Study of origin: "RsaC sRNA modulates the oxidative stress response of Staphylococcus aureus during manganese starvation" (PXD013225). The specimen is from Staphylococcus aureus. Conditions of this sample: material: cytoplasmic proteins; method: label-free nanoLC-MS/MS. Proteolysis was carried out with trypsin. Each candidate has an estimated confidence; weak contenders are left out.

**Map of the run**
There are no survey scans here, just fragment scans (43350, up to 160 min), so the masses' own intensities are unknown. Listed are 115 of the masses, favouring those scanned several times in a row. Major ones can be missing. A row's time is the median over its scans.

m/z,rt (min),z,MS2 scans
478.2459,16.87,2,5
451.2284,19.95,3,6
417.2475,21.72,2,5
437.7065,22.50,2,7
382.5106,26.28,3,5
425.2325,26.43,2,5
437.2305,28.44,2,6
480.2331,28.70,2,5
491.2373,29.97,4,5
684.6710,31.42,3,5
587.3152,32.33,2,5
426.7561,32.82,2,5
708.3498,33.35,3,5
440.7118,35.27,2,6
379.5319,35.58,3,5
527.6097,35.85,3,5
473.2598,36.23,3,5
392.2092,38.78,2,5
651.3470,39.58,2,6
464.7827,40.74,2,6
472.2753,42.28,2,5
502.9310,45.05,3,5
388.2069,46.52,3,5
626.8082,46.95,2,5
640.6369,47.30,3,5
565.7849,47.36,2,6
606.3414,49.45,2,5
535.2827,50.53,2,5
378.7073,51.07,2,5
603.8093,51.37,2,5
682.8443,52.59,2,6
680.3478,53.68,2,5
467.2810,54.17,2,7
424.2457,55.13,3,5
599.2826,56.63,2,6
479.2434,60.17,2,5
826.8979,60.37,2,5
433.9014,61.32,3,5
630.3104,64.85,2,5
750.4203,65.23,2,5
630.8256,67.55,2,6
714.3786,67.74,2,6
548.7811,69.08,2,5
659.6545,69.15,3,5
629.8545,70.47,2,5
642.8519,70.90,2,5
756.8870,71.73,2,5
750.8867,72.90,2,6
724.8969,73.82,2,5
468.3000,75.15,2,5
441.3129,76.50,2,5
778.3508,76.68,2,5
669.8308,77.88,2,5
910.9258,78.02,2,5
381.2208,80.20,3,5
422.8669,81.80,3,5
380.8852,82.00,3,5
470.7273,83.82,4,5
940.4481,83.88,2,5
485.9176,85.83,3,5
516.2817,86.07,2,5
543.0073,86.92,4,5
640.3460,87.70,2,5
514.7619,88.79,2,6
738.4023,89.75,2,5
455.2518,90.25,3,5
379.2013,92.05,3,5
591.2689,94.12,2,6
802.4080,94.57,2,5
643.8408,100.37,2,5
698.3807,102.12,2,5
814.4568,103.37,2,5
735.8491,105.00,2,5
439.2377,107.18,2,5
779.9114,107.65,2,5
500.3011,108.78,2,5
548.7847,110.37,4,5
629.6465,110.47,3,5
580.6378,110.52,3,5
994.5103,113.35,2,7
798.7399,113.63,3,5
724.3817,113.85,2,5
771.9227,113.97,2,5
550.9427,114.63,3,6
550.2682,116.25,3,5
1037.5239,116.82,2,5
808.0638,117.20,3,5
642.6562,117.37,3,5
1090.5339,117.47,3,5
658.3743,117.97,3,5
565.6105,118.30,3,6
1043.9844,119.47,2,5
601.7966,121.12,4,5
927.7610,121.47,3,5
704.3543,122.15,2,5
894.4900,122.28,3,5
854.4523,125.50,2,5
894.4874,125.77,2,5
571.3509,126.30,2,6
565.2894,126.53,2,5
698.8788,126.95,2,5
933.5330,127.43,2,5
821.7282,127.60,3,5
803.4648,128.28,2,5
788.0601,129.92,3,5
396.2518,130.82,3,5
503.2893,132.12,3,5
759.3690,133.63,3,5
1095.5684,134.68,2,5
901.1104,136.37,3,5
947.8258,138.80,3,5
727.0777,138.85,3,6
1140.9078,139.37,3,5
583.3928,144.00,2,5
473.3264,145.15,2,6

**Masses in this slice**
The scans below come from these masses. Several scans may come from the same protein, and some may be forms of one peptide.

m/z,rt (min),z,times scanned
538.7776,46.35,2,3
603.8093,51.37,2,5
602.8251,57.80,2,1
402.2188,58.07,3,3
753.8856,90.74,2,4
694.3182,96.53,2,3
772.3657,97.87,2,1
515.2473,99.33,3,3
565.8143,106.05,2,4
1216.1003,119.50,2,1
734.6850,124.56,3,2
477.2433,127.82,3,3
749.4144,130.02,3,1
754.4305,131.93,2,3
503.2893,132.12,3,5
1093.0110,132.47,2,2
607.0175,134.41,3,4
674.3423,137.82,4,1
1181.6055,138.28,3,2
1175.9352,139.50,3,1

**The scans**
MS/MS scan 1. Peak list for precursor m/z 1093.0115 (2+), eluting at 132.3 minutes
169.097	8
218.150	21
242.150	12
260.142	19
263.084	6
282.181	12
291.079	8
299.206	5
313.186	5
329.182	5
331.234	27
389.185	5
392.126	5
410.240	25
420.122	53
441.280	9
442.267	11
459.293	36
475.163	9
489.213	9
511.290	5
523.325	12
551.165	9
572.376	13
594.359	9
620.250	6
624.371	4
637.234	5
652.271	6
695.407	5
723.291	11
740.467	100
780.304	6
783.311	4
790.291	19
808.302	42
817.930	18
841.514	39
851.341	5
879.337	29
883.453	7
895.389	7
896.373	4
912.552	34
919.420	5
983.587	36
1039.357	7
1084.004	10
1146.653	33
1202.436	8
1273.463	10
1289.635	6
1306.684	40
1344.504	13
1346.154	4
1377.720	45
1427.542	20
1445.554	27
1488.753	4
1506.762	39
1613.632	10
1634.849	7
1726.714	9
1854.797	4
Interpretation: C[Pyro-carbamidomethyl]FEMKEAC[Carbamidomethyl]YAATPAIQLAK
Reliability: more likely than not
Source protein: 3-hydroxy-3-methylglutaryl CoA synthase (mvaS, A0A0H3JTD9), if the peptide is right
Interpreted peaks:
740.467: y7
420.122: b3
1377.720: y13
808.302: b6
1306.684: y12
1506.762: y14
841.514: y8
983.587: y10
459.293: y4
912.552: y9
1146.653: y11
879.337: b7
1445.554: b12
331.234: y3
410.240: int(PAIQ)
218.150: y2
1427.542: b12-H2O
790.291: b6-H2O
260.142: int(MK)
817.930: y15^2
1344.504: b11
572.376: y5
242.150: int(IQ)
523.325: int(PAIQL)
282.181: int(PAI)
442.267: y4-NH3
1084.004: p-H2O^2
1273.463: b10
1613.632: b14
594.359: int(PAIQLA)
551.165: b4
441.280: y4-H2O
489.213: int(KEAC[Carbamidomethyl])
1726.714: b15
1202.436: b9
291.079: b2
169.097: int(PA)
1039.357: b8
883.453: y16^2
1634.849: y15
780.304: a6
263.084: a2
392.126: a3
637.234: b10^2
329.182: int(KEA)
389.185: int(EMK)
851.341: a7
313.186: int(AIQ)
1488.753: y14-H2O
1854.797: b16

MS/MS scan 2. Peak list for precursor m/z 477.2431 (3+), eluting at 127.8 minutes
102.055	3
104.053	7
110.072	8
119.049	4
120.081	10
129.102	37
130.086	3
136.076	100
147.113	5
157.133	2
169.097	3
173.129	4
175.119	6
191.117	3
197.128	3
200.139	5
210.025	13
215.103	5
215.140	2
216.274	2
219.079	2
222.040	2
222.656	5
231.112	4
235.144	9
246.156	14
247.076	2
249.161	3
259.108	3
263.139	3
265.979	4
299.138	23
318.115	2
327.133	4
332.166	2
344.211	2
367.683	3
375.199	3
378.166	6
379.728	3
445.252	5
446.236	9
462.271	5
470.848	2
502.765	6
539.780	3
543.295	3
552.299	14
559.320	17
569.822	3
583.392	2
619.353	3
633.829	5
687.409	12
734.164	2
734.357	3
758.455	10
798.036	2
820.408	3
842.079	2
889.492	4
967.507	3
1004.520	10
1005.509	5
Interpretation: YYVDMAKLAEAR
Reliability: almost certain
Source protein: 3-hydroxy-3-methylglutaryl CoA synthase (mvaS, A0A0H3JTD9)
Interpreted peaks:
136.076: imm. Y
299.138: a2
559.320: y5
552.299: y10^2
246.156: y2
687.409: y6
1004.520: y9
758.455: y7
446.236: y4
235.144: int(YV-CO)
104.053: imm. M
502.765: y9^2
378.166: int(YVD)
175.119: y1
445.252: y8^2
633.829: y11^2
215.103: int(VD)
200.139: int(AK)
327.133: b2
889.492: y8
375.199: y3
263.139: int(YV)
379.728: y7^2
102.055: imm. E
543.295: y10-H2O^2
318.115: int(DMA)
247.076: int(DM)
219.079: int(DM-CO)
344.211: y6^2

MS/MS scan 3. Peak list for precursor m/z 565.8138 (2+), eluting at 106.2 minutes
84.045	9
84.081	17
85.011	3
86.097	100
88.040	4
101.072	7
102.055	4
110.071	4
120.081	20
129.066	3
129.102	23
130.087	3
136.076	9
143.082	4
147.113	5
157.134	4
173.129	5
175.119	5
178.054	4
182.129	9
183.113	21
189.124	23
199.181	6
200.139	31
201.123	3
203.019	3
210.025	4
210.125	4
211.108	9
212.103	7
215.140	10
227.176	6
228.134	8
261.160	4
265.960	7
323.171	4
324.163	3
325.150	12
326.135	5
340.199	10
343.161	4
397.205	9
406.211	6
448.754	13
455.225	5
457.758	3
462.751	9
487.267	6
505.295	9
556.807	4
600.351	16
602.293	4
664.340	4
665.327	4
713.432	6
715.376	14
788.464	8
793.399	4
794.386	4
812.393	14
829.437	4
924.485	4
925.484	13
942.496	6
Interpretation: QVDPNKFLIG
Reliability: about even
Source protein: 3-hydroxy-3-methylglutaryl CoA synthase (mvaS, A0A0H3JTD9), if the peptide is right
Interpreted peaks:
86.097: imm. L/I
200.139: a2
189.124: y2
120.081: imm. F
84.081: imm. K-NH3
600.351: int(PNKFL)
812.393: b7-NH3
925.484: b8-NH3
325.150: b3-H2O
340.199: int(PNK)
84.045: imm. Q-NH3
211.108: b2-NH3
462.751: b8-H2O^2
228.134: b2
788.464: y7
101.072: a1
212.103: int(PN)
487.267: int(PNKF)
942.496: b8
227.176: int(LI)
199.181: int(LI-CO)
406.211: b7-H2O^2
713.432: int(PNKFLI)
455.225: int(DPNK)
326.135: b3-NH3
664.340: b6-H2O
88.040: imm. D
556.807: p-H2O^2
261.160: int(FL)
924.485: b8-H2O
665.327: b6-NH3
343.161: b3
210.125: b2-H2O

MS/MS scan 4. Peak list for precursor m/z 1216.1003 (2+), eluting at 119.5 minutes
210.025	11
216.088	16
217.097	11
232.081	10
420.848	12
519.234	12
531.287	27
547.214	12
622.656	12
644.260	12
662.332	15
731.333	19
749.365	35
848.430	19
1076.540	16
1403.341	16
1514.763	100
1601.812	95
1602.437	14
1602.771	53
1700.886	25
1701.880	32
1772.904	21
Interpretation: IGQTEMAVSPVNQDIVSMGANAAK
Reliability: highly likely
Source protein: 3-hydroxy-3-methylglutaryl CoA synthase (mvaS, A0A0H3JTD9)
Interpreted peaks:
1514.763: y15
1601.812: y16
749.365: y8
1701.880: y17 iso1
531.287: y6
1700.886: y17
731.333: b7
848.430: y9
1076.540: y11
662.332: y7

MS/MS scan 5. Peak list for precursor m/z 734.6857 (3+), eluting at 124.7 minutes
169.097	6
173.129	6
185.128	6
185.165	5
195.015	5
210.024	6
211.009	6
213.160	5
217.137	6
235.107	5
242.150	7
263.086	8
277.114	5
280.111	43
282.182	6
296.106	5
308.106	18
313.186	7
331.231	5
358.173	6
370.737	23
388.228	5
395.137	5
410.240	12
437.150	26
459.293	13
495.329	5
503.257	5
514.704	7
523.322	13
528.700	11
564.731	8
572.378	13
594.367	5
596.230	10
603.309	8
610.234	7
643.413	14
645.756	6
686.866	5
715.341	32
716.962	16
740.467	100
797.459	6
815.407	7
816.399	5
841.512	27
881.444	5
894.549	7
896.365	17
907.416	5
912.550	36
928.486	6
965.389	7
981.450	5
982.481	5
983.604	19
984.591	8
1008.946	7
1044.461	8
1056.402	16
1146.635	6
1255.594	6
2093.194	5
Interpretation: C[Carbamidomethyl]FEMKEAC[Carbamidomethyl]YAATPAIQLAK
Reliability: almost certain
Source protein: 3-hydroxy-3-methylglutaryl CoA synthase (mvaS, A0A0H3JTD9)
Interpreted peaks:
740.467: y7
280.111: a2
912.550: y9
841.512: y8
437.150: b3
370.737: y7^2
983.604: y10
308.106: b2
896.365: b7
1056.402: b8
643.413: y6
523.322: int(PAIQL)
459.293: y4
572.378: y5
410.240: int(PAIQ)
528.700: b8^2
313.186: int(AIQ)
242.150: int(IQ)
894.549: y9-H2O
610.234: b9^2
1146.635: y11
185.128: int(AI)
169.097: int(PA)
282.182: int(PAI)
645.756: b10^2
331.231: y3
235.107: int(YA)
395.137: int(AC[Carbamidomethyl]Y)

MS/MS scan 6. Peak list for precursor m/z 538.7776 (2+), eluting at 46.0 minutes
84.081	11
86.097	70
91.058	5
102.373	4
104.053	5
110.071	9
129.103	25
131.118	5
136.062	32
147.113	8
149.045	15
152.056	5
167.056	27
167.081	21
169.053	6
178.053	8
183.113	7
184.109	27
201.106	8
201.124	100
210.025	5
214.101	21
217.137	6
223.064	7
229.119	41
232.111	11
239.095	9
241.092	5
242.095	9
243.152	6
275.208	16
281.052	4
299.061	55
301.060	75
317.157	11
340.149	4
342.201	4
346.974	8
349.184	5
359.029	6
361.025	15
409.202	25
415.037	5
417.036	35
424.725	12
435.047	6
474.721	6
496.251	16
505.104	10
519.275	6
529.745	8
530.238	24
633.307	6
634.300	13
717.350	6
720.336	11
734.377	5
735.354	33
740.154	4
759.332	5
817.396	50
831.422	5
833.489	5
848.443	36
Interpretation: DIITDEDKK
Reliability: almost certain
Source protein: 3-hydroxy-3-methylglutaryl CoA synthase (mvaS, A0A0H3JTD9)
Interpreted peaks:
201.124: a2
86.097: imm. L/I
229.119: b2
848.443: y7
735.354: y6
129.103: y1-H2O
275.208: y2
634.300: y5
424.725: y7^2
84.081: imm. K-NH3
147.113: y1
717.350: y6-H2O
519.275: y4
831.422: y7-NH3
342.201: b3
Further peaks fit a co-eluting peptide: QMPSHFSSR (2+, m/z 538.75): y3 349.184, y4 496.251, y5 633.307, y7 817.396

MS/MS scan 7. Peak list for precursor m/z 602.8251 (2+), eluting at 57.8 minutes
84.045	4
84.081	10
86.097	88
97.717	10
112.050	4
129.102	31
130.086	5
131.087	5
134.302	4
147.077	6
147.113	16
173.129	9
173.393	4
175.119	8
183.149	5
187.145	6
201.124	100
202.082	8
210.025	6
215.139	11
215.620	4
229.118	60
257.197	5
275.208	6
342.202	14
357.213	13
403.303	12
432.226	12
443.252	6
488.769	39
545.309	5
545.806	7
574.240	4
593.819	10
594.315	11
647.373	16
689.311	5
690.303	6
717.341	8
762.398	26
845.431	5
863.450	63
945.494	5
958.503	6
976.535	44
Against scan 6, the neutral mass is about 128.10 Da heavier. Shared peaks include scan 6's b2, b3, y1 and y2. Shifted by that mass, divided by the ion's charge: scan 6's y4 to 647.373 (y5 here), y5 to 762.398 (y6 here), y6 to 863.450 (y7 here), y7 to 976.535 (y8 here), y7^2 to 488.769 (y8^2 here).
Interpretation: DIITDEDKKK
Reliability: almost certain
Source protein: 3-hydroxy-3-methylglutaryl CoA synthase (mvaS, A0A0H3JTD9)
Interpreted peaks:
201.124: a2
86.097: imm. L/I
863.450: y7
229.118: b2
976.535: y8
488.769: y8^2
129.102: y1-H2O
762.398: y6
647.373: y5
147.113: y1
342.202: b3
403.303: y3
432.226: y7^2
594.315: p-NH3^2
215.139: int(IT)
84.081: imm. K-NH3
593.819: p-H2O^2
443.252: b4
187.145: int(IT-CO)
275.208: y2
845.431: y7-H2O
130.086: y1-NH3
545.309: y9^2
257.197: y2-H2O
84.045: imm. E-H2O

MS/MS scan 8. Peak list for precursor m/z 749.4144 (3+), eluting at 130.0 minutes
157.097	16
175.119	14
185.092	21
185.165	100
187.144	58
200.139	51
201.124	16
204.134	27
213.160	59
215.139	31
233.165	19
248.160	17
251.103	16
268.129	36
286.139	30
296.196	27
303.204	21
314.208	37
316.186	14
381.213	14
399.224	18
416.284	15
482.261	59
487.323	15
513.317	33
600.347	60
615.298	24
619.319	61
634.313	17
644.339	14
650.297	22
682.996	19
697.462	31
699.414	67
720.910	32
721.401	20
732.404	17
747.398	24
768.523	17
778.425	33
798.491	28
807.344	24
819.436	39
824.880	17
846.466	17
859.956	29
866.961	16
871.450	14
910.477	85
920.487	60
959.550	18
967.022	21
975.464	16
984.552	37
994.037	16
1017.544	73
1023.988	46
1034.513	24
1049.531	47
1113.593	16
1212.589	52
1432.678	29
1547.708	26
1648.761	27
Interpretation: DYLATRPNEKVLVIATDTAR
Reliability: highly likely
Source protein: 3-hydroxy-3-methylglutaryl CoA synthase (mvaS, A0A0H3JTD9)
Interpreted peaks:
747.398: y7
959.550: y9
634.313: y6
846.466: y8
251.103: a2
175.119: y1
644.339: b11^2
Further peaks fit a co-eluting peptide: AKPSTLTDGYYETSIHSFTK (3+, m/z 749.37): b2 200.139, y2 248.160, y4 482.261, y5 619.319, y6 732.404, y7 819.436, b9 871.450, y8 920.487, b10 1034.513, y9 1049.531, y10 1212.589, y12 1432.678, y13 1547.708

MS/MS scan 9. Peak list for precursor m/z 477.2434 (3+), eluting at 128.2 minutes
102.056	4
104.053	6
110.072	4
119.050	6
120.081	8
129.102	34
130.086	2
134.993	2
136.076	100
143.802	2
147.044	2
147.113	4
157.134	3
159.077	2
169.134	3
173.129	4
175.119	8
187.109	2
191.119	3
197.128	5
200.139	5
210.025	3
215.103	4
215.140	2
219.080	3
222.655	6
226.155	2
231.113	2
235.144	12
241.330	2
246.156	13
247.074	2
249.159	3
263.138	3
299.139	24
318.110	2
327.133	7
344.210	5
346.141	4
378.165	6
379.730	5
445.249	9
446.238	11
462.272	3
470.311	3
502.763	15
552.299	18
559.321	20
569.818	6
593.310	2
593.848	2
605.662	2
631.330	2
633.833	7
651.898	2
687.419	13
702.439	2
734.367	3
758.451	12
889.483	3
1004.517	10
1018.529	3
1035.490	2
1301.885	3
Same precursor as scan 2 and at about the same time. Shared peaks include scan 2's y7, y7^2, y8, y8^2, y9, y9^2, y10^2 and y11^2.
Interpretation: YYVDMAKLAEAR
Reliability: almost certain
Source protein: 3-hydroxy-3-methylglutaryl CoA synthase (mvaS, A0A0H3JTD9)
Interpreted peaks:
136.076: imm. Y
299.139: a2
559.321: y5
552.299: y10^2
502.763: y9^2
687.419: y6
246.156: y2
235.144: int(YV-CO)
758.451: y7
446.238: y4
1004.517: y9
445.249: y8^2
175.119: y1
327.133: b2
633.833: y11^2
378.165: int(YVD)
104.053: imm. M
344.210: y6^2
200.139: int(AK)
379.730: y7^2
215.103: int(VD)
346.141: int(VDM)
102.056: imm. E
889.483: y8
219.080: int(DM-CO)
263.138: int(YV)
247.074: int(DM)
187.109: int(VD-CO)
318.110: int(DMA)

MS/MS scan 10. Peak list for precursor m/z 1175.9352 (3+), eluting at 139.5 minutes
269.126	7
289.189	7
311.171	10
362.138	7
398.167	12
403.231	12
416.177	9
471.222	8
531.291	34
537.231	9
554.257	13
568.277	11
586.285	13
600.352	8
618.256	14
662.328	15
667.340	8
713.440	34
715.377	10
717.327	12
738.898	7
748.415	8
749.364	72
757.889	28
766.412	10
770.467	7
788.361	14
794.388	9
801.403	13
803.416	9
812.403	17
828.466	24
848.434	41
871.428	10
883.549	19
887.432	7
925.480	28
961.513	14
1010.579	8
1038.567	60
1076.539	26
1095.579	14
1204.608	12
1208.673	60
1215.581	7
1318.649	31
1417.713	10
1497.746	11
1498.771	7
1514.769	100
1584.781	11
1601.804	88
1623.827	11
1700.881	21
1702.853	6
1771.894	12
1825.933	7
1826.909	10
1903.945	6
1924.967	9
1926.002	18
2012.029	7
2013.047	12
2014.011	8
Relative to scan 4, this peptide measures about 1094.60 Da heavier. The peaks in common include scan 4's y6, y7, y8, y9, y11, y15, y16 and y17. Shifted by that mass: scan 4's b7 to 1825.933 (b17 here).
Interpretation: [Gln->pyro-Glu]-QVDPNKFLIGIGQTEMAVSPVNQDIVSMGANAAK
Reliability: almost certain
Source protein: 3-hydroxy-3-methylglutaryl CoA synthase (mvaS, A0A0H3JTD9)
Interpreted peaks:
1514.769: y15
1601.804: y16
749.364: y8
1208.673: b11
1038.567: b9
848.434: y9
531.291: y6
713.440: int(PNKFLI)
1318.649: y13
925.480: b8
757.889: y15^2
1076.539: y11
1700.881: y17
812.403: b7
662.328: y7
961.513: y10
1095.579: b10
801.403: y16^2
554.257: int(PVNQD)
403.231: y4
1771.894: y18
2013.047: b19 iso1
1204.608: y12
1584.781: y16-NH3
1497.746: y15-NH3
1623.827: b15
1417.713: y14
311.171: int(PVN)
1924.967: b18
416.177: int(GQTE)
803.416: b15-H2O^2
537.231: b5
794.388: b7-H2O
471.222: int(NQDI)
2014.011: y20-H2O
667.340: int(PVNQDI)
600.352: int(PNKFL)
738.898: b14-H2O^2
1825.933: b17
2012.029: b19
362.138: int(TEM)
289.189: y3

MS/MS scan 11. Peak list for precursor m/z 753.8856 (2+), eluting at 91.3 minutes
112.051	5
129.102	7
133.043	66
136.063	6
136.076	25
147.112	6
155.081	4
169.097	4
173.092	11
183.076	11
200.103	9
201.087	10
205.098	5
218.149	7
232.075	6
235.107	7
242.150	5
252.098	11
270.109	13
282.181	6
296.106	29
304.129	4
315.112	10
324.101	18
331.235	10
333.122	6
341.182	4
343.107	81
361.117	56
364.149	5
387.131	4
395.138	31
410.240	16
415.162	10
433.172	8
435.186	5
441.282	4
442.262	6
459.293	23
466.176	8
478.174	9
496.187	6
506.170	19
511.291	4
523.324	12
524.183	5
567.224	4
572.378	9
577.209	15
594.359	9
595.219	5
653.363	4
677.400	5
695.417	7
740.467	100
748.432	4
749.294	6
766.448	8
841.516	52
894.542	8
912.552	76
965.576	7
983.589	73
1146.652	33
Compared with scan 5, this peptide measures about 695.28 Da lighter. Shared peaks include that scan's y3, y4, y5, y7, y8, y9, y10 and y11. Shifted by that mass: scan 5's b7 to 201.087 (b2 here), b8 to 361.117 (b3 here).
Interpretation: EAC[Carbamidomethyl]YAATPAIQLAK
Reliability: almost certain
Source protein: 3-hydroxy-3-methylglutaryl CoA synthase (mvaS, A0A0H3JTD9)
Interpreted peaks:
740.467: y7
343.107: b3-H2O
912.552: y9
983.589: y10
133.043: imm. C(cam)
361.117: b3
841.516: y8
1146.652: y11
395.138: int(AC[Carbamidomethyl]Y)
296.106: int(C[Carbamidomethyl]Y-CO)
136.076: imm. Y
459.293: y4
506.170: b4-H2O
324.101: int(C[Carbamidomethyl]Y)
410.240: int(PAIQ)
577.209: b5-H2O
523.324: int(PAIQL)
183.076: b2-H2O
173.092: a2
201.087: b2
331.235: y3
572.378: y5
594.359: int(PAIQLA)
894.542: y9-H2O
466.176: int(AC[Carbamidomethyl]YA)
965.576: y10-H2O
218.149: y2
129.102: y1-H2O
235.107: int(YA)
333.122: a3
442.262: y4-NH3
232.075: int(AC[Carbamidomethyl])
147.112: y1
282.181: int(PAI)
496.187: a4
749.294: b7-H2O
595.219: b5
524.183: b4
242.150: int(IQ)
341.182: int(AATP)
567.224: a5
441.282: y4-H2O
169.097: int(PA)

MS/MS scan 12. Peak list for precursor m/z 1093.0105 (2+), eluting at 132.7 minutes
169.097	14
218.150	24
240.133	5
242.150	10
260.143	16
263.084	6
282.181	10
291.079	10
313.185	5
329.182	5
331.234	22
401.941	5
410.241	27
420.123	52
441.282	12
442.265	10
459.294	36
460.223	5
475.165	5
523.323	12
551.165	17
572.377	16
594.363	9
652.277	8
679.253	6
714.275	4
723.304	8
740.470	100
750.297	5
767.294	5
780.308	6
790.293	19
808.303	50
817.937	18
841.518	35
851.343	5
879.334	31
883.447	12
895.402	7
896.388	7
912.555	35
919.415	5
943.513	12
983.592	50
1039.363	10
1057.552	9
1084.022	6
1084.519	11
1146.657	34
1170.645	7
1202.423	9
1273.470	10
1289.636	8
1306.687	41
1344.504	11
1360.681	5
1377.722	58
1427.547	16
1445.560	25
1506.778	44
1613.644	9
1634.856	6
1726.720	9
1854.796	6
Compared with scan 5, the neutral mass is about 17.03 Da lighter. The peaks in common include that scan's y3, y4, y5, y7, y8, y9, y10 and y11. Moved by the same mass: scan 5's b2 to 291.079, b3 to 420.123, b7 to 879.334, b8 to 1039.363.
Interpretation: C[Pyro-carbamidomethyl]FEMKEAC[Carbamidomethyl]YAATPAIQLAK
Reliability: more likely than not
Source protein: 3-hydroxy-3-methylglutaryl CoA synthase (mvaS, A0A0H3JTD9), if the peptide is right
Interpreted peaks:
740.470: y7
1377.722: y13
420.123: b3
808.303: b6
983.592: y10
1506.778: y14
1306.687: y12
459.294: y4
912.555: y9
841.518: y8
1146.657: y11
879.334: b7
410.241: int(PAIQ)
1445.560: b12
218.150: y2
331.234: y3
790.293: b6-H2O
817.937: y15^2
551.165: b4
260.143: int(MK)
572.377: y5
1427.547: b12-H2O
169.097: int(PA)
883.447: y16^2
523.323: int(PAIQL)
441.282: y4-H2O
1344.504: b11
1084.519: p-H2O^2 iso1
1273.470: b10
282.181: int(PAI)
242.150: int(IQ)
442.265: y4-NH3
291.079: b2
1039.363: b8
594.363: int(PAIQLA)
1726.720: b15
1202.423: b9
1613.644: b14
263.084: a2
679.253: b5
1854.796: b16
1634.856: y15
780.308: a6
1084.022: p-H2O^2
851.343: a7
460.223: int(MKEA)
1360.681: y13-NH3
313.185: int(AIQ)
329.182: int(KEA)
714.275: b12-H2O^2

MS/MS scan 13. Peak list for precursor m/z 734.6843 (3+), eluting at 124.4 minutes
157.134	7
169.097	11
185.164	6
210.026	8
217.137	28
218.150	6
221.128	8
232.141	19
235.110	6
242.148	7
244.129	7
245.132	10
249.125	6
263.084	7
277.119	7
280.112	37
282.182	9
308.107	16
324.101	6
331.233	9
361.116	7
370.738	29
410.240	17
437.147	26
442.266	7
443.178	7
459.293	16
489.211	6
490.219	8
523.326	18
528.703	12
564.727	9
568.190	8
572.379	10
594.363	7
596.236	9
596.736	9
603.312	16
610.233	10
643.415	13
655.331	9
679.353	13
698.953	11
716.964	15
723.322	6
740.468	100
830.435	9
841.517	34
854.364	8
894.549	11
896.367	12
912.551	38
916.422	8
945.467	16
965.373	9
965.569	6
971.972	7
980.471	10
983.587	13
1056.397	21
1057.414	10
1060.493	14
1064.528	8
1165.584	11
The same precursor as scan 5 and at about the same time. Recurring here: scan 5's y4, y5, y6, y7, y7^2, y8, y9 and y10.
Interpretation: C[Carbamidomethyl]FEMKEAC[Carbamidomethyl]YAATPAIQLAK
Reliability: almost certain
Source protein: 3-hydroxy-3-methylglutaryl CoA synthase (mvaS, A0A0H3JTD9)
Interpreted peaks:
740.468: y7
912.551: y9
280.112: a2
841.517: y8
370.738: y7^2
437.147: b3
1056.397: b8
523.326: int(PAIQL)
410.240: int(PAIQ)
459.293: y4
308.107: b2
643.415: y6
983.587: y10
528.703: b8^2
896.367: b7
894.549: y9-H2O
169.097: int(PA)
610.233: b9^2
572.379: y5
331.233: y3
282.182: int(PAI)
568.190: b4
244.129: int(AAT)
594.363: int(PAIQLA)
242.148: int(IQ)
361.116: int(EAC[Carbamidomethyl])
442.266: y4-NH3
277.119: int(FE)
489.211: int(KEAC[Carbamidomethyl])
324.101: int(C[Carbamidomethyl]Y)
235.110: int(YA)
249.125: int(FE-CO)
218.150: y2

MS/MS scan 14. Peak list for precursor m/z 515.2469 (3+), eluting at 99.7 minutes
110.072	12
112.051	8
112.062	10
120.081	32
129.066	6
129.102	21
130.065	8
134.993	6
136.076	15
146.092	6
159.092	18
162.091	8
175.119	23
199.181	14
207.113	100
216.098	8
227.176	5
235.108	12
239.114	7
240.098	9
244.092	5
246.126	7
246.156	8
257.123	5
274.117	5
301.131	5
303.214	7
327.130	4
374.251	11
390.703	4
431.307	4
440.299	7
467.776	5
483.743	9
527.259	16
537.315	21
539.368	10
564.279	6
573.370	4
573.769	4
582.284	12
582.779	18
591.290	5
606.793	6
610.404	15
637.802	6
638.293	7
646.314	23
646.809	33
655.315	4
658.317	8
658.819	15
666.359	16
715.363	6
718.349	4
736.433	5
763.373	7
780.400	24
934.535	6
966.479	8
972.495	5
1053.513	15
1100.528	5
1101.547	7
Interpretation: SFQQSWNEYAKR
Reliability: almost certain
Source protein: 3-hydroxy-3-methylglutaryl CoA synthase (mvaS, A0A0H3JTD9)
Interpreted peaks:
207.113: a2
646.809: y10-NH3^2
120.081: imm. F
780.400: y6
646.314: y10-H2O^2
175.119: y1
537.315: y4
582.779: y9-NH3^2
159.092: imm. W
527.259: y8^2
666.359: y5
136.076: imm. Y
1053.513: y8
235.108: b2
582.284: y9-H2O^2
374.251: y3
483.743: y7^2
966.479: y7
216.098: int(QS)
763.373: y6-NH3
303.214: y2
246.126: int(SW-CO)
274.117: int(SW)
257.123: int(QQ)
301.131: int(WN)
591.290: y9^2
244.092: int(NE)
390.703: y6^2
655.315: y10^2

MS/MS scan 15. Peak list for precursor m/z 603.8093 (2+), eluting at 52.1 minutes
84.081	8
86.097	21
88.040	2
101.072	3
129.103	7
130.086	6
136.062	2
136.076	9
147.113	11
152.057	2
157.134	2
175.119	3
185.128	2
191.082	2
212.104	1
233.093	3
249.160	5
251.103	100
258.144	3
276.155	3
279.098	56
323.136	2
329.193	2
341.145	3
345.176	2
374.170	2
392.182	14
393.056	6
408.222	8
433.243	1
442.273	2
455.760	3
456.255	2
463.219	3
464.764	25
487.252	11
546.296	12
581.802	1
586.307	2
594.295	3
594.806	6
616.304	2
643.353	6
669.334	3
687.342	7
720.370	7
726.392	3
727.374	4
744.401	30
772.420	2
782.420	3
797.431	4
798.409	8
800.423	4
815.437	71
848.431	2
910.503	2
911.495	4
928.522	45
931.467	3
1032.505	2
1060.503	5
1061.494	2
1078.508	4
Interpretation: DYLATRPNEK
Reliability: almost certain
Source protein: 3-hydroxy-3-methylglutaryl CoA synthase (mvaS, A0A0H3JTD9)
Interpreted peaks:
251.103: a2
815.437: y7
279.098: b2
928.522: y8
744.401: y6
464.764: y8^2
86.097: imm. L/I
392.182: b3
546.296: y9^2
487.252: y4
147.113: y1
136.076: imm. Y
408.222: y7^2
798.409: y7-NH3
84.081: imm. K-NH3
720.370: b6
129.103: y1-H2O
643.353: y5
130.086: y1-NH3
594.806: p-H2O^2
1060.503: b9
797.431: y7-H2O
911.495: y8-NH3
727.374: y6-NH3
726.392: y6-H2O
276.155: y2
931.467: b8
455.760: y8-H2O^2
341.145: int(PNE)
258.144: y2-H2O
463.219: b4
323.136: int(PNE-H2O)
1032.505: a9
910.503: y8-H2O
157.134: int(LA-CO)
185.128: int(LA)
88.040: a1
329.193: int(ATR)
456.255: y8-NH3^2
374.170: b3-H2O
212.104: int(PN)

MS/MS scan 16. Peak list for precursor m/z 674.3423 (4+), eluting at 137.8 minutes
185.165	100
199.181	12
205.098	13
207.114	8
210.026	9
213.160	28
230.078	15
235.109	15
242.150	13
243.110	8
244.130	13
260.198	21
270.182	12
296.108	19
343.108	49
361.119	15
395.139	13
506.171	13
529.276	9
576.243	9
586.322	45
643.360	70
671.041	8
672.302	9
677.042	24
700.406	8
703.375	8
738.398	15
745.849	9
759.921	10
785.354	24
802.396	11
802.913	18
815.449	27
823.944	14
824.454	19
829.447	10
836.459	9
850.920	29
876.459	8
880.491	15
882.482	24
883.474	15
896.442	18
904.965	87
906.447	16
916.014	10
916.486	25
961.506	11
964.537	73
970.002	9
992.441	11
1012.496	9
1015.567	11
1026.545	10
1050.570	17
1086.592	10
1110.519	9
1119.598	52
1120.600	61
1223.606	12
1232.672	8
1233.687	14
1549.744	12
Interpretation: EAC[Carbamidomethyl]YAATPAIQLAKDYLATRPNEK
Reliability: almost certain
Source protein: 3-hydroxy-3-methylglutaryl CoA synthase (mvaS, A0A0H3JTD9)
Interpreted peaks:
964.537: y17^2
643.360: y5
343.108: b3-H2O
815.449: y7
677.042: y18^3
1050.570: y19^2
361.119: b3
880.491: y15^2
823.944: y14^2
244.130: y4^2
506.171: b4-H2O
395.139: int(AC[Carbamidomethyl]Y)
802.396: b15^2
916.014: y16^2
759.921: y13^2
703.375: y12^2

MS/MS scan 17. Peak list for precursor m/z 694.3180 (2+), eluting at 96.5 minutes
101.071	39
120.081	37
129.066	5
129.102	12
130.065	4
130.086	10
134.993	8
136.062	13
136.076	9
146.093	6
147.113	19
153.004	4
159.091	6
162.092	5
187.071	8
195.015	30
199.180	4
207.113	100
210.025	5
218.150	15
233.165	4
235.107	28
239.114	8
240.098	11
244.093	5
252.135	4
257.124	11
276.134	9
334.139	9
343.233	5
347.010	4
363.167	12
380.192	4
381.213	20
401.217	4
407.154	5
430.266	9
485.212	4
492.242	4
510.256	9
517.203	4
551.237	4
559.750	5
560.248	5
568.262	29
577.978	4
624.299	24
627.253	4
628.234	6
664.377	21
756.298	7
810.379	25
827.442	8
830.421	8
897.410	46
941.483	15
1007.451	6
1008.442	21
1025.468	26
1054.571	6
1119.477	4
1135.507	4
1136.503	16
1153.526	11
Against scan 14, this peptide measures about 156.10 Da lighter. The peaks in common include scan 14's b2. Shifted by that mass: scan 14's y2 to 147.113 (y1 here), y3 to 218.150 (y2 here), y4 to 381.213 (y3 here), y5 to 510.256 (y4 here), y6 to 624.299 (y5 here).
Interpretation: SFQQSWNEYAK
Reliability: almost certain
Source protein: 3-hydroxy-3-methylglutaryl CoA synthase (mvaS, A0A0H3JTD9)
Interpreted peaks:
207.113: a2
897.410: y7
101.071: imm. Q
120.081: imm. F
568.262: y9-H2O^2
235.107: b2
1025.468: y8
810.379: y6
624.299: y5
1008.442: y8-NH3
381.213: y3
147.113: y1
1136.503: y9-NH3
218.150: y2
129.102: y1-H2O
363.167: b3
257.124: int(QQ)
1153.526: y9
130.086: y1-NH3
510.256: y4
136.076: imm. Y
276.134: int(FQ)
1007.451: y8-H2O
159.091: imm. W
407.154: int(NEY)
244.093: int(NE)
560.248: b5-H2O
492.242: y4-H2O
517.203: int(SWNE)
1135.507: y9-H2O

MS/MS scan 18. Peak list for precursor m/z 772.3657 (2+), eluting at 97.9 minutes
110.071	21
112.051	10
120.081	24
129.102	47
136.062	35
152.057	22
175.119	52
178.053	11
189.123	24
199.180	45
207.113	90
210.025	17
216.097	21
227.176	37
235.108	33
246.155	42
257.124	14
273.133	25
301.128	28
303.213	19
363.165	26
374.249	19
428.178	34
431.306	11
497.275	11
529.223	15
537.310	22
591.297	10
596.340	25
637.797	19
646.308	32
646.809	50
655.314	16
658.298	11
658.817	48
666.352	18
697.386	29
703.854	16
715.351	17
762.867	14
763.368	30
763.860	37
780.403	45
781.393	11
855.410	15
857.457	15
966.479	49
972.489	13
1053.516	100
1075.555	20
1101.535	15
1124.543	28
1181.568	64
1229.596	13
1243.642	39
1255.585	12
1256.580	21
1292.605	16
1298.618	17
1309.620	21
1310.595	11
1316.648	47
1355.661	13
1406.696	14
Same neutral mass as scan 14, in a different charge state, but 2 min earlier. The peaks in common include scan 14's y3, y4, y5, y6, y7, y8, y9^2 and y10^2.
Interpretation: SFQQSWNEYAKR
Reliability: almost certain
Source protein: 3-hydroxy-3-methylglutaryl CoA synthase (mvaS, A0A0H3JTD9)
Interpreted peaks:
1053.516: y8
207.113: a2
1181.568: y9
175.119: y1
646.809: y10-NH3^2
966.479: y7
780.403: y6
763.860: p-NH3^2
235.108: b2
646.308: y10-H2O^2
763.368: p-H2O^2
301.128: int(WN)
363.165: b3
273.133: int(WN-CO)
120.081: imm. F
537.310: y4
1309.620: y10
216.097: int(QS)
303.213: y2
374.249: y3
666.352: y5
1292.605: y10-NH3
655.314: y10^2
257.124: int(QQ)
591.297: y9^2

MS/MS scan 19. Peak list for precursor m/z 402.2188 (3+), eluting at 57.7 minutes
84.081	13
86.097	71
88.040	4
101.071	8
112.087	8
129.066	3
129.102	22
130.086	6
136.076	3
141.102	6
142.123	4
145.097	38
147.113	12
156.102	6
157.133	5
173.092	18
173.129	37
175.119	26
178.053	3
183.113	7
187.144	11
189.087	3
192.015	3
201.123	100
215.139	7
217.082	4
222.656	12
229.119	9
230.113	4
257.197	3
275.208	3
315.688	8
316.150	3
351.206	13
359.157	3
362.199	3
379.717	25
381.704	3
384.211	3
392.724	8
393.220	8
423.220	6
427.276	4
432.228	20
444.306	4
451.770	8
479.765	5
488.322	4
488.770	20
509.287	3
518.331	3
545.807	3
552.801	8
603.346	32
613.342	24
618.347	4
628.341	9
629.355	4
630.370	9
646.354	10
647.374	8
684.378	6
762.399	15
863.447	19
Same neutral mass as scan 7, at another charge and at about the same time. Shared peaks include scan 7's b2, y1, y2, y5, y6, y7, y7^2 and y8^2.
Interpretation: DIITDEDKKK
Reliability: almost certain
Source protein: 3-hydroxy-3-methylglutaryl CoA synthase (mvaS, A0A0H3JTD9)
Interpreted peaks:
201.123: a2
86.097: imm. L/I
129.102: y1-H2O
488.770: y8^2
432.228: y7^2
863.447: y7
762.399: y6
84.081: imm. K-NH3
147.113: y1
187.144: int(IT-CO)
229.119: b2
647.374: y5
215.139: int(IT)
130.086: y1-NH3
423.220: y7-H2O^2
479.765: y8-H2O^2
217.082: int(TD)
88.040: a1
257.197: y2-H2O
275.208: y2
518.331: y4
381.704: y6^2
189.087: int(TD-CO)

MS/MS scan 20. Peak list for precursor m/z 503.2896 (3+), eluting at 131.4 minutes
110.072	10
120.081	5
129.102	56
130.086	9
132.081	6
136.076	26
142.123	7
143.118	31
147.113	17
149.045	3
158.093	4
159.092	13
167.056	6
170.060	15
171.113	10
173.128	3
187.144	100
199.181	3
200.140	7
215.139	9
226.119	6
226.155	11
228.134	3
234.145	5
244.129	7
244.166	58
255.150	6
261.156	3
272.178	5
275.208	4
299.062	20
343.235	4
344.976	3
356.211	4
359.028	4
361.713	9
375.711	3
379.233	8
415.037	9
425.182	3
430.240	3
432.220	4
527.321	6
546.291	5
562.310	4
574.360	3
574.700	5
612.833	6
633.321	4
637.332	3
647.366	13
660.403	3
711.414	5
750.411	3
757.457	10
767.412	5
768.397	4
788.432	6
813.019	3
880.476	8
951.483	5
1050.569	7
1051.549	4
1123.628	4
Interpretation: TIGIDKINFYVPK
Reliability: about even
Runners-up: TLGIDKINFYVPK (about even)
I/L variants: identical fragment masses.
Source protein: 3-hydroxy-3-methylglutaryl CoA synthase (mvaS, A0A0H3JTD9)
Interpreted peaks (first sequence):
187.144: a2
244.166: y2
129.102: y1-H2O
143.118: int(IG-CO)
136.076: imm. Y
147.113: y1
647.366: y11^2
226.155: y2-H2O
171.113: int(IG)
130.086: y1-NH3
215.139: b2
244.129: int(DK)
200.140: int(IN-CO)
120.081: imm. F
767.412: y6
1123.628: y9
343.235: y3
562.310: y9^2
228.134: int(IN)
425.182: int(NFY)

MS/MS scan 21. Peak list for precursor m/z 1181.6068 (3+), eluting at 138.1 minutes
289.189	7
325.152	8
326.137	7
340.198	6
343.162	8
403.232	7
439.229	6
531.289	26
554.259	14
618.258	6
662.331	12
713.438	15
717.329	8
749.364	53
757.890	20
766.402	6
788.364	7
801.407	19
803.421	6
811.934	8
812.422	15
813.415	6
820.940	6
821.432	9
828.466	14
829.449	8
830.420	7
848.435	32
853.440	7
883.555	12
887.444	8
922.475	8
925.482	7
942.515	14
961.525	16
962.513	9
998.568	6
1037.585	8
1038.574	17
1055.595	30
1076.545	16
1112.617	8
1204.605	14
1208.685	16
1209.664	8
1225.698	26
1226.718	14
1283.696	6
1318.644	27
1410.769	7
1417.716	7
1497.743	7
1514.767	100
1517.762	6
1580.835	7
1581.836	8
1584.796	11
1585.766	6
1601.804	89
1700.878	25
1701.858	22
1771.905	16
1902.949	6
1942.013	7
Relative to scan 10, the neutral mass is about 17.01 Da heavier. The peaks in common include that scan's y12, y13, y14, y15, y15^2, y16, y16^2 and y17. Shifted by that mass: that scan's b5 to 554.259, b8 to 942.515, b9 to 1055.595, b10 to 1112.617, b11 to 1225.698.
Interpretation: QVDPNKFLIGIGQTEMAVSPVNQDIVSMGANAAK
Reliability: almost certain
Source protein: 3-hydroxy-3-methylglutaryl CoA synthase (mvaS, A0A0H3JTD9)
Interpreted peaks:
1514.767: y15
1601.804: y16
749.364: y8
848.435: y9
1055.595: b9
1318.644: y13
531.289: y6
1225.698: b11
1700.878: y17
757.890: y15^2
801.407: y16^2
1038.574: b9-NH3
961.525: y10
1208.685: b11-NH3
1076.545: y11
1771.905: b16
713.438: int(PNKFLI)
812.422: b15-NH3^2
942.515: b8
1204.605: y12
554.259: b5
662.331: y7
962.513: b18-H2O^2
343.162: b3
811.934: b15-H2O^2
325.152: b3-H2O
1037.585: b9-H2O
1112.617: b10
1417.716: y14
1942.013: b18
403.232: y4
1497.743: y15-NH3
1410.769: b13
925.482: b8-NH3
289.189: y3
326.137: b3-NH3
830.420: y9-H2O
820.940: b15^2
1902.949: y19
340.198: int(PNK)
439.229: int(PVNQ)

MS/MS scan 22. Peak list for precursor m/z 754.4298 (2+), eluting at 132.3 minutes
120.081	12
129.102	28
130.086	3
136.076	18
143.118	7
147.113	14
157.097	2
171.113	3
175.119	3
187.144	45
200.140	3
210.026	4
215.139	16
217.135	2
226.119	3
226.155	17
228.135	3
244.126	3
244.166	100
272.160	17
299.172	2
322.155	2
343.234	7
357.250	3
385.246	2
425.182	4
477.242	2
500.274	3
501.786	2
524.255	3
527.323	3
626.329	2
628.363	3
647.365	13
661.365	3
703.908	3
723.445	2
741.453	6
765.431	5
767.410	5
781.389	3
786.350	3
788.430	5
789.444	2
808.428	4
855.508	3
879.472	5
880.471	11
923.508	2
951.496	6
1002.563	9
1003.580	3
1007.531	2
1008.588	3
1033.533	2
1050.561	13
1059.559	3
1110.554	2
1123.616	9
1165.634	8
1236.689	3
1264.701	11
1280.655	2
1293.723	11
Interpretation: TIGIDKINFYVPK
Reliability: about even
Runners-up: TLGIDKINFYVPK (about even)
I/L variants: identical fragment masses.
Source protein: 3-hydroxy-3-methylglutaryl CoA synthase (mvaS, A0A0H3JTD9)
Interpreted peaks (first sequence):
244.166: y2
187.144: a2
129.102: y1-H2O
136.076: imm. Y
226.155: y2-H2O
272.160: b3
215.139: b2
147.113: y1
647.365: y11^2
120.081: imm. F
1264.701: b11
1293.723: y11
1123.616: y9
1002.563: b9
1165.634: b10
143.118: int(IG-CO)
343.234: y3
741.453: b7
767.410: y6
425.182: int(NFY)
1008.588: y8
628.363: b6
130.086: y1-NH3
357.250: a4
1236.689: y10
171.113: int(IG)
200.140: int(IN-CO)
228.135: int(IN)
703.908: y12^2
500.274: b5
524.255: int(NFYV)
385.246: b4
501.786: b9^2
723.445: b7-H2O

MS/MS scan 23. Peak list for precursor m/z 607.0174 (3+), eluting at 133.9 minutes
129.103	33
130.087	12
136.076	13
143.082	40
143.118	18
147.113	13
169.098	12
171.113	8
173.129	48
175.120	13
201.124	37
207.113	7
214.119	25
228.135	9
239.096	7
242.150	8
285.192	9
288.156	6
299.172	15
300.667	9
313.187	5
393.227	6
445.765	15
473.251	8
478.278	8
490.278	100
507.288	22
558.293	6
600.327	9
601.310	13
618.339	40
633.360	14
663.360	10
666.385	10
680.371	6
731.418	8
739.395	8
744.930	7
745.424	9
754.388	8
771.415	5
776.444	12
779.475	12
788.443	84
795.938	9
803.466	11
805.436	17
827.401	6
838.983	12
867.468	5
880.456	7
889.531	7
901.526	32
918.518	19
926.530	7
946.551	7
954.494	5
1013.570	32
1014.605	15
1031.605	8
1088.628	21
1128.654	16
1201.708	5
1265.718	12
Interpretation: AAAVQIHNLLGIQPFAR
Reliability: almost certain
Source protein: 3-hydroxy-3-methylglutaryl CoA synthase (mvaS, A0A0H3JTD9)
Interpreted peaks:
490.278: y4
788.443: y7
143.082: b2
618.339: y5
901.526: y8
214.119: b3
1088.628: b11
918.518: b9
143.118: int(AV-CO)
805.436: b8
1128.654: y10
299.172: int(AVQ)
1014.605: y9
633.360: y11^2
601.310: y5-NH3
175.120: y1
838.983: y15^2
1265.718: y11
803.466: y14^2
228.135: int(VQ)
745.424: y13-NH3^2
285.192: a4
731.418: y6
171.113: int(AV)
242.150: int(QI)
478.278: int(VQIH)
473.251: y4-NH3
1031.605: b10
393.227: y3
313.187: b4
1201.708: b12
771.415: y7-NH3

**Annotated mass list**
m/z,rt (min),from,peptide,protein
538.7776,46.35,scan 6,DIITDEDKK,mvaS
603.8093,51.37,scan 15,DYLATRPNEK,mvaS
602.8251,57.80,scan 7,DIITDEDKKK,mvaS
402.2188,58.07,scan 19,DIITDEDKKK,mvaS
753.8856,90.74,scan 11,EAC[Carbamidomethyl]YAATPAIQLAK,mvaS
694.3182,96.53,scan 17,SFQQSWNEYAK,mvaS
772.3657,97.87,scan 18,SFQQSWNEYAKR,mvaS
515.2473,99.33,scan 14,SFQQSWNEYAKR,mvaS
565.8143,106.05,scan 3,QVDPNKFLIG (only a guess),"mvaS, if the peptide is right"
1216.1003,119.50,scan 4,IGQTEMAVSPVNQDIVSMGANAAK,mvaS
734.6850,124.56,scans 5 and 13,C[Carbamidomethyl]FEMKEAC[Carbamidomethyl]YAATPAIQLAK,mvaS
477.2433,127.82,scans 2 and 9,YYVDMAKLAEAR,mvaS
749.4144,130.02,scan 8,DYLATRPNEKVLVIATDTAR,mvaS
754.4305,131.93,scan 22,TIGIDKINFYVPK (I or L uncertain),mvaS
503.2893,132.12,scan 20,TIGIDKINFYVPK (I or L uncertain),mvaS
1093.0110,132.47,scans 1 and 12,C[Pyro-carbamidomethyl]FEMKEAC[Carbamidomethyl]YAATPAIQLAK (uncertain),"mvaS, if the peptide is right"
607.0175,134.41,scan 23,AAAVQIHNLLGIQPFAR,mvaS
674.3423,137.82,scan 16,EAC[Carbamidomethyl]YAATPAIQLAKDYLATRPNEK,mvaS
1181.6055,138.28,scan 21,QVDPNKFLIGIGQTEMAVSPVNQDIVSMGANAAK,mvaS
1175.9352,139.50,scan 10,[Gln->pyro-Glu]-QVDPNKFLIGIGQTEMAVSPVNQDIVSMGANAAK,mvaS

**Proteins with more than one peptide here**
- Scans 2, 4, 5, 6, 7, 8, 9, 10, 11, 13, 14, 15, 16, 17, 18, 19, 20, 21, 22 and 23: 14 peptides of 3-hydroxy-3-methylglutaryl CoA synthase (mvaS, A0A0H3JTD9). These scans cover residues 2-70, 87-142 and 208-219 of its 388 residues. Scans 1, 3 and 12 may belong here too.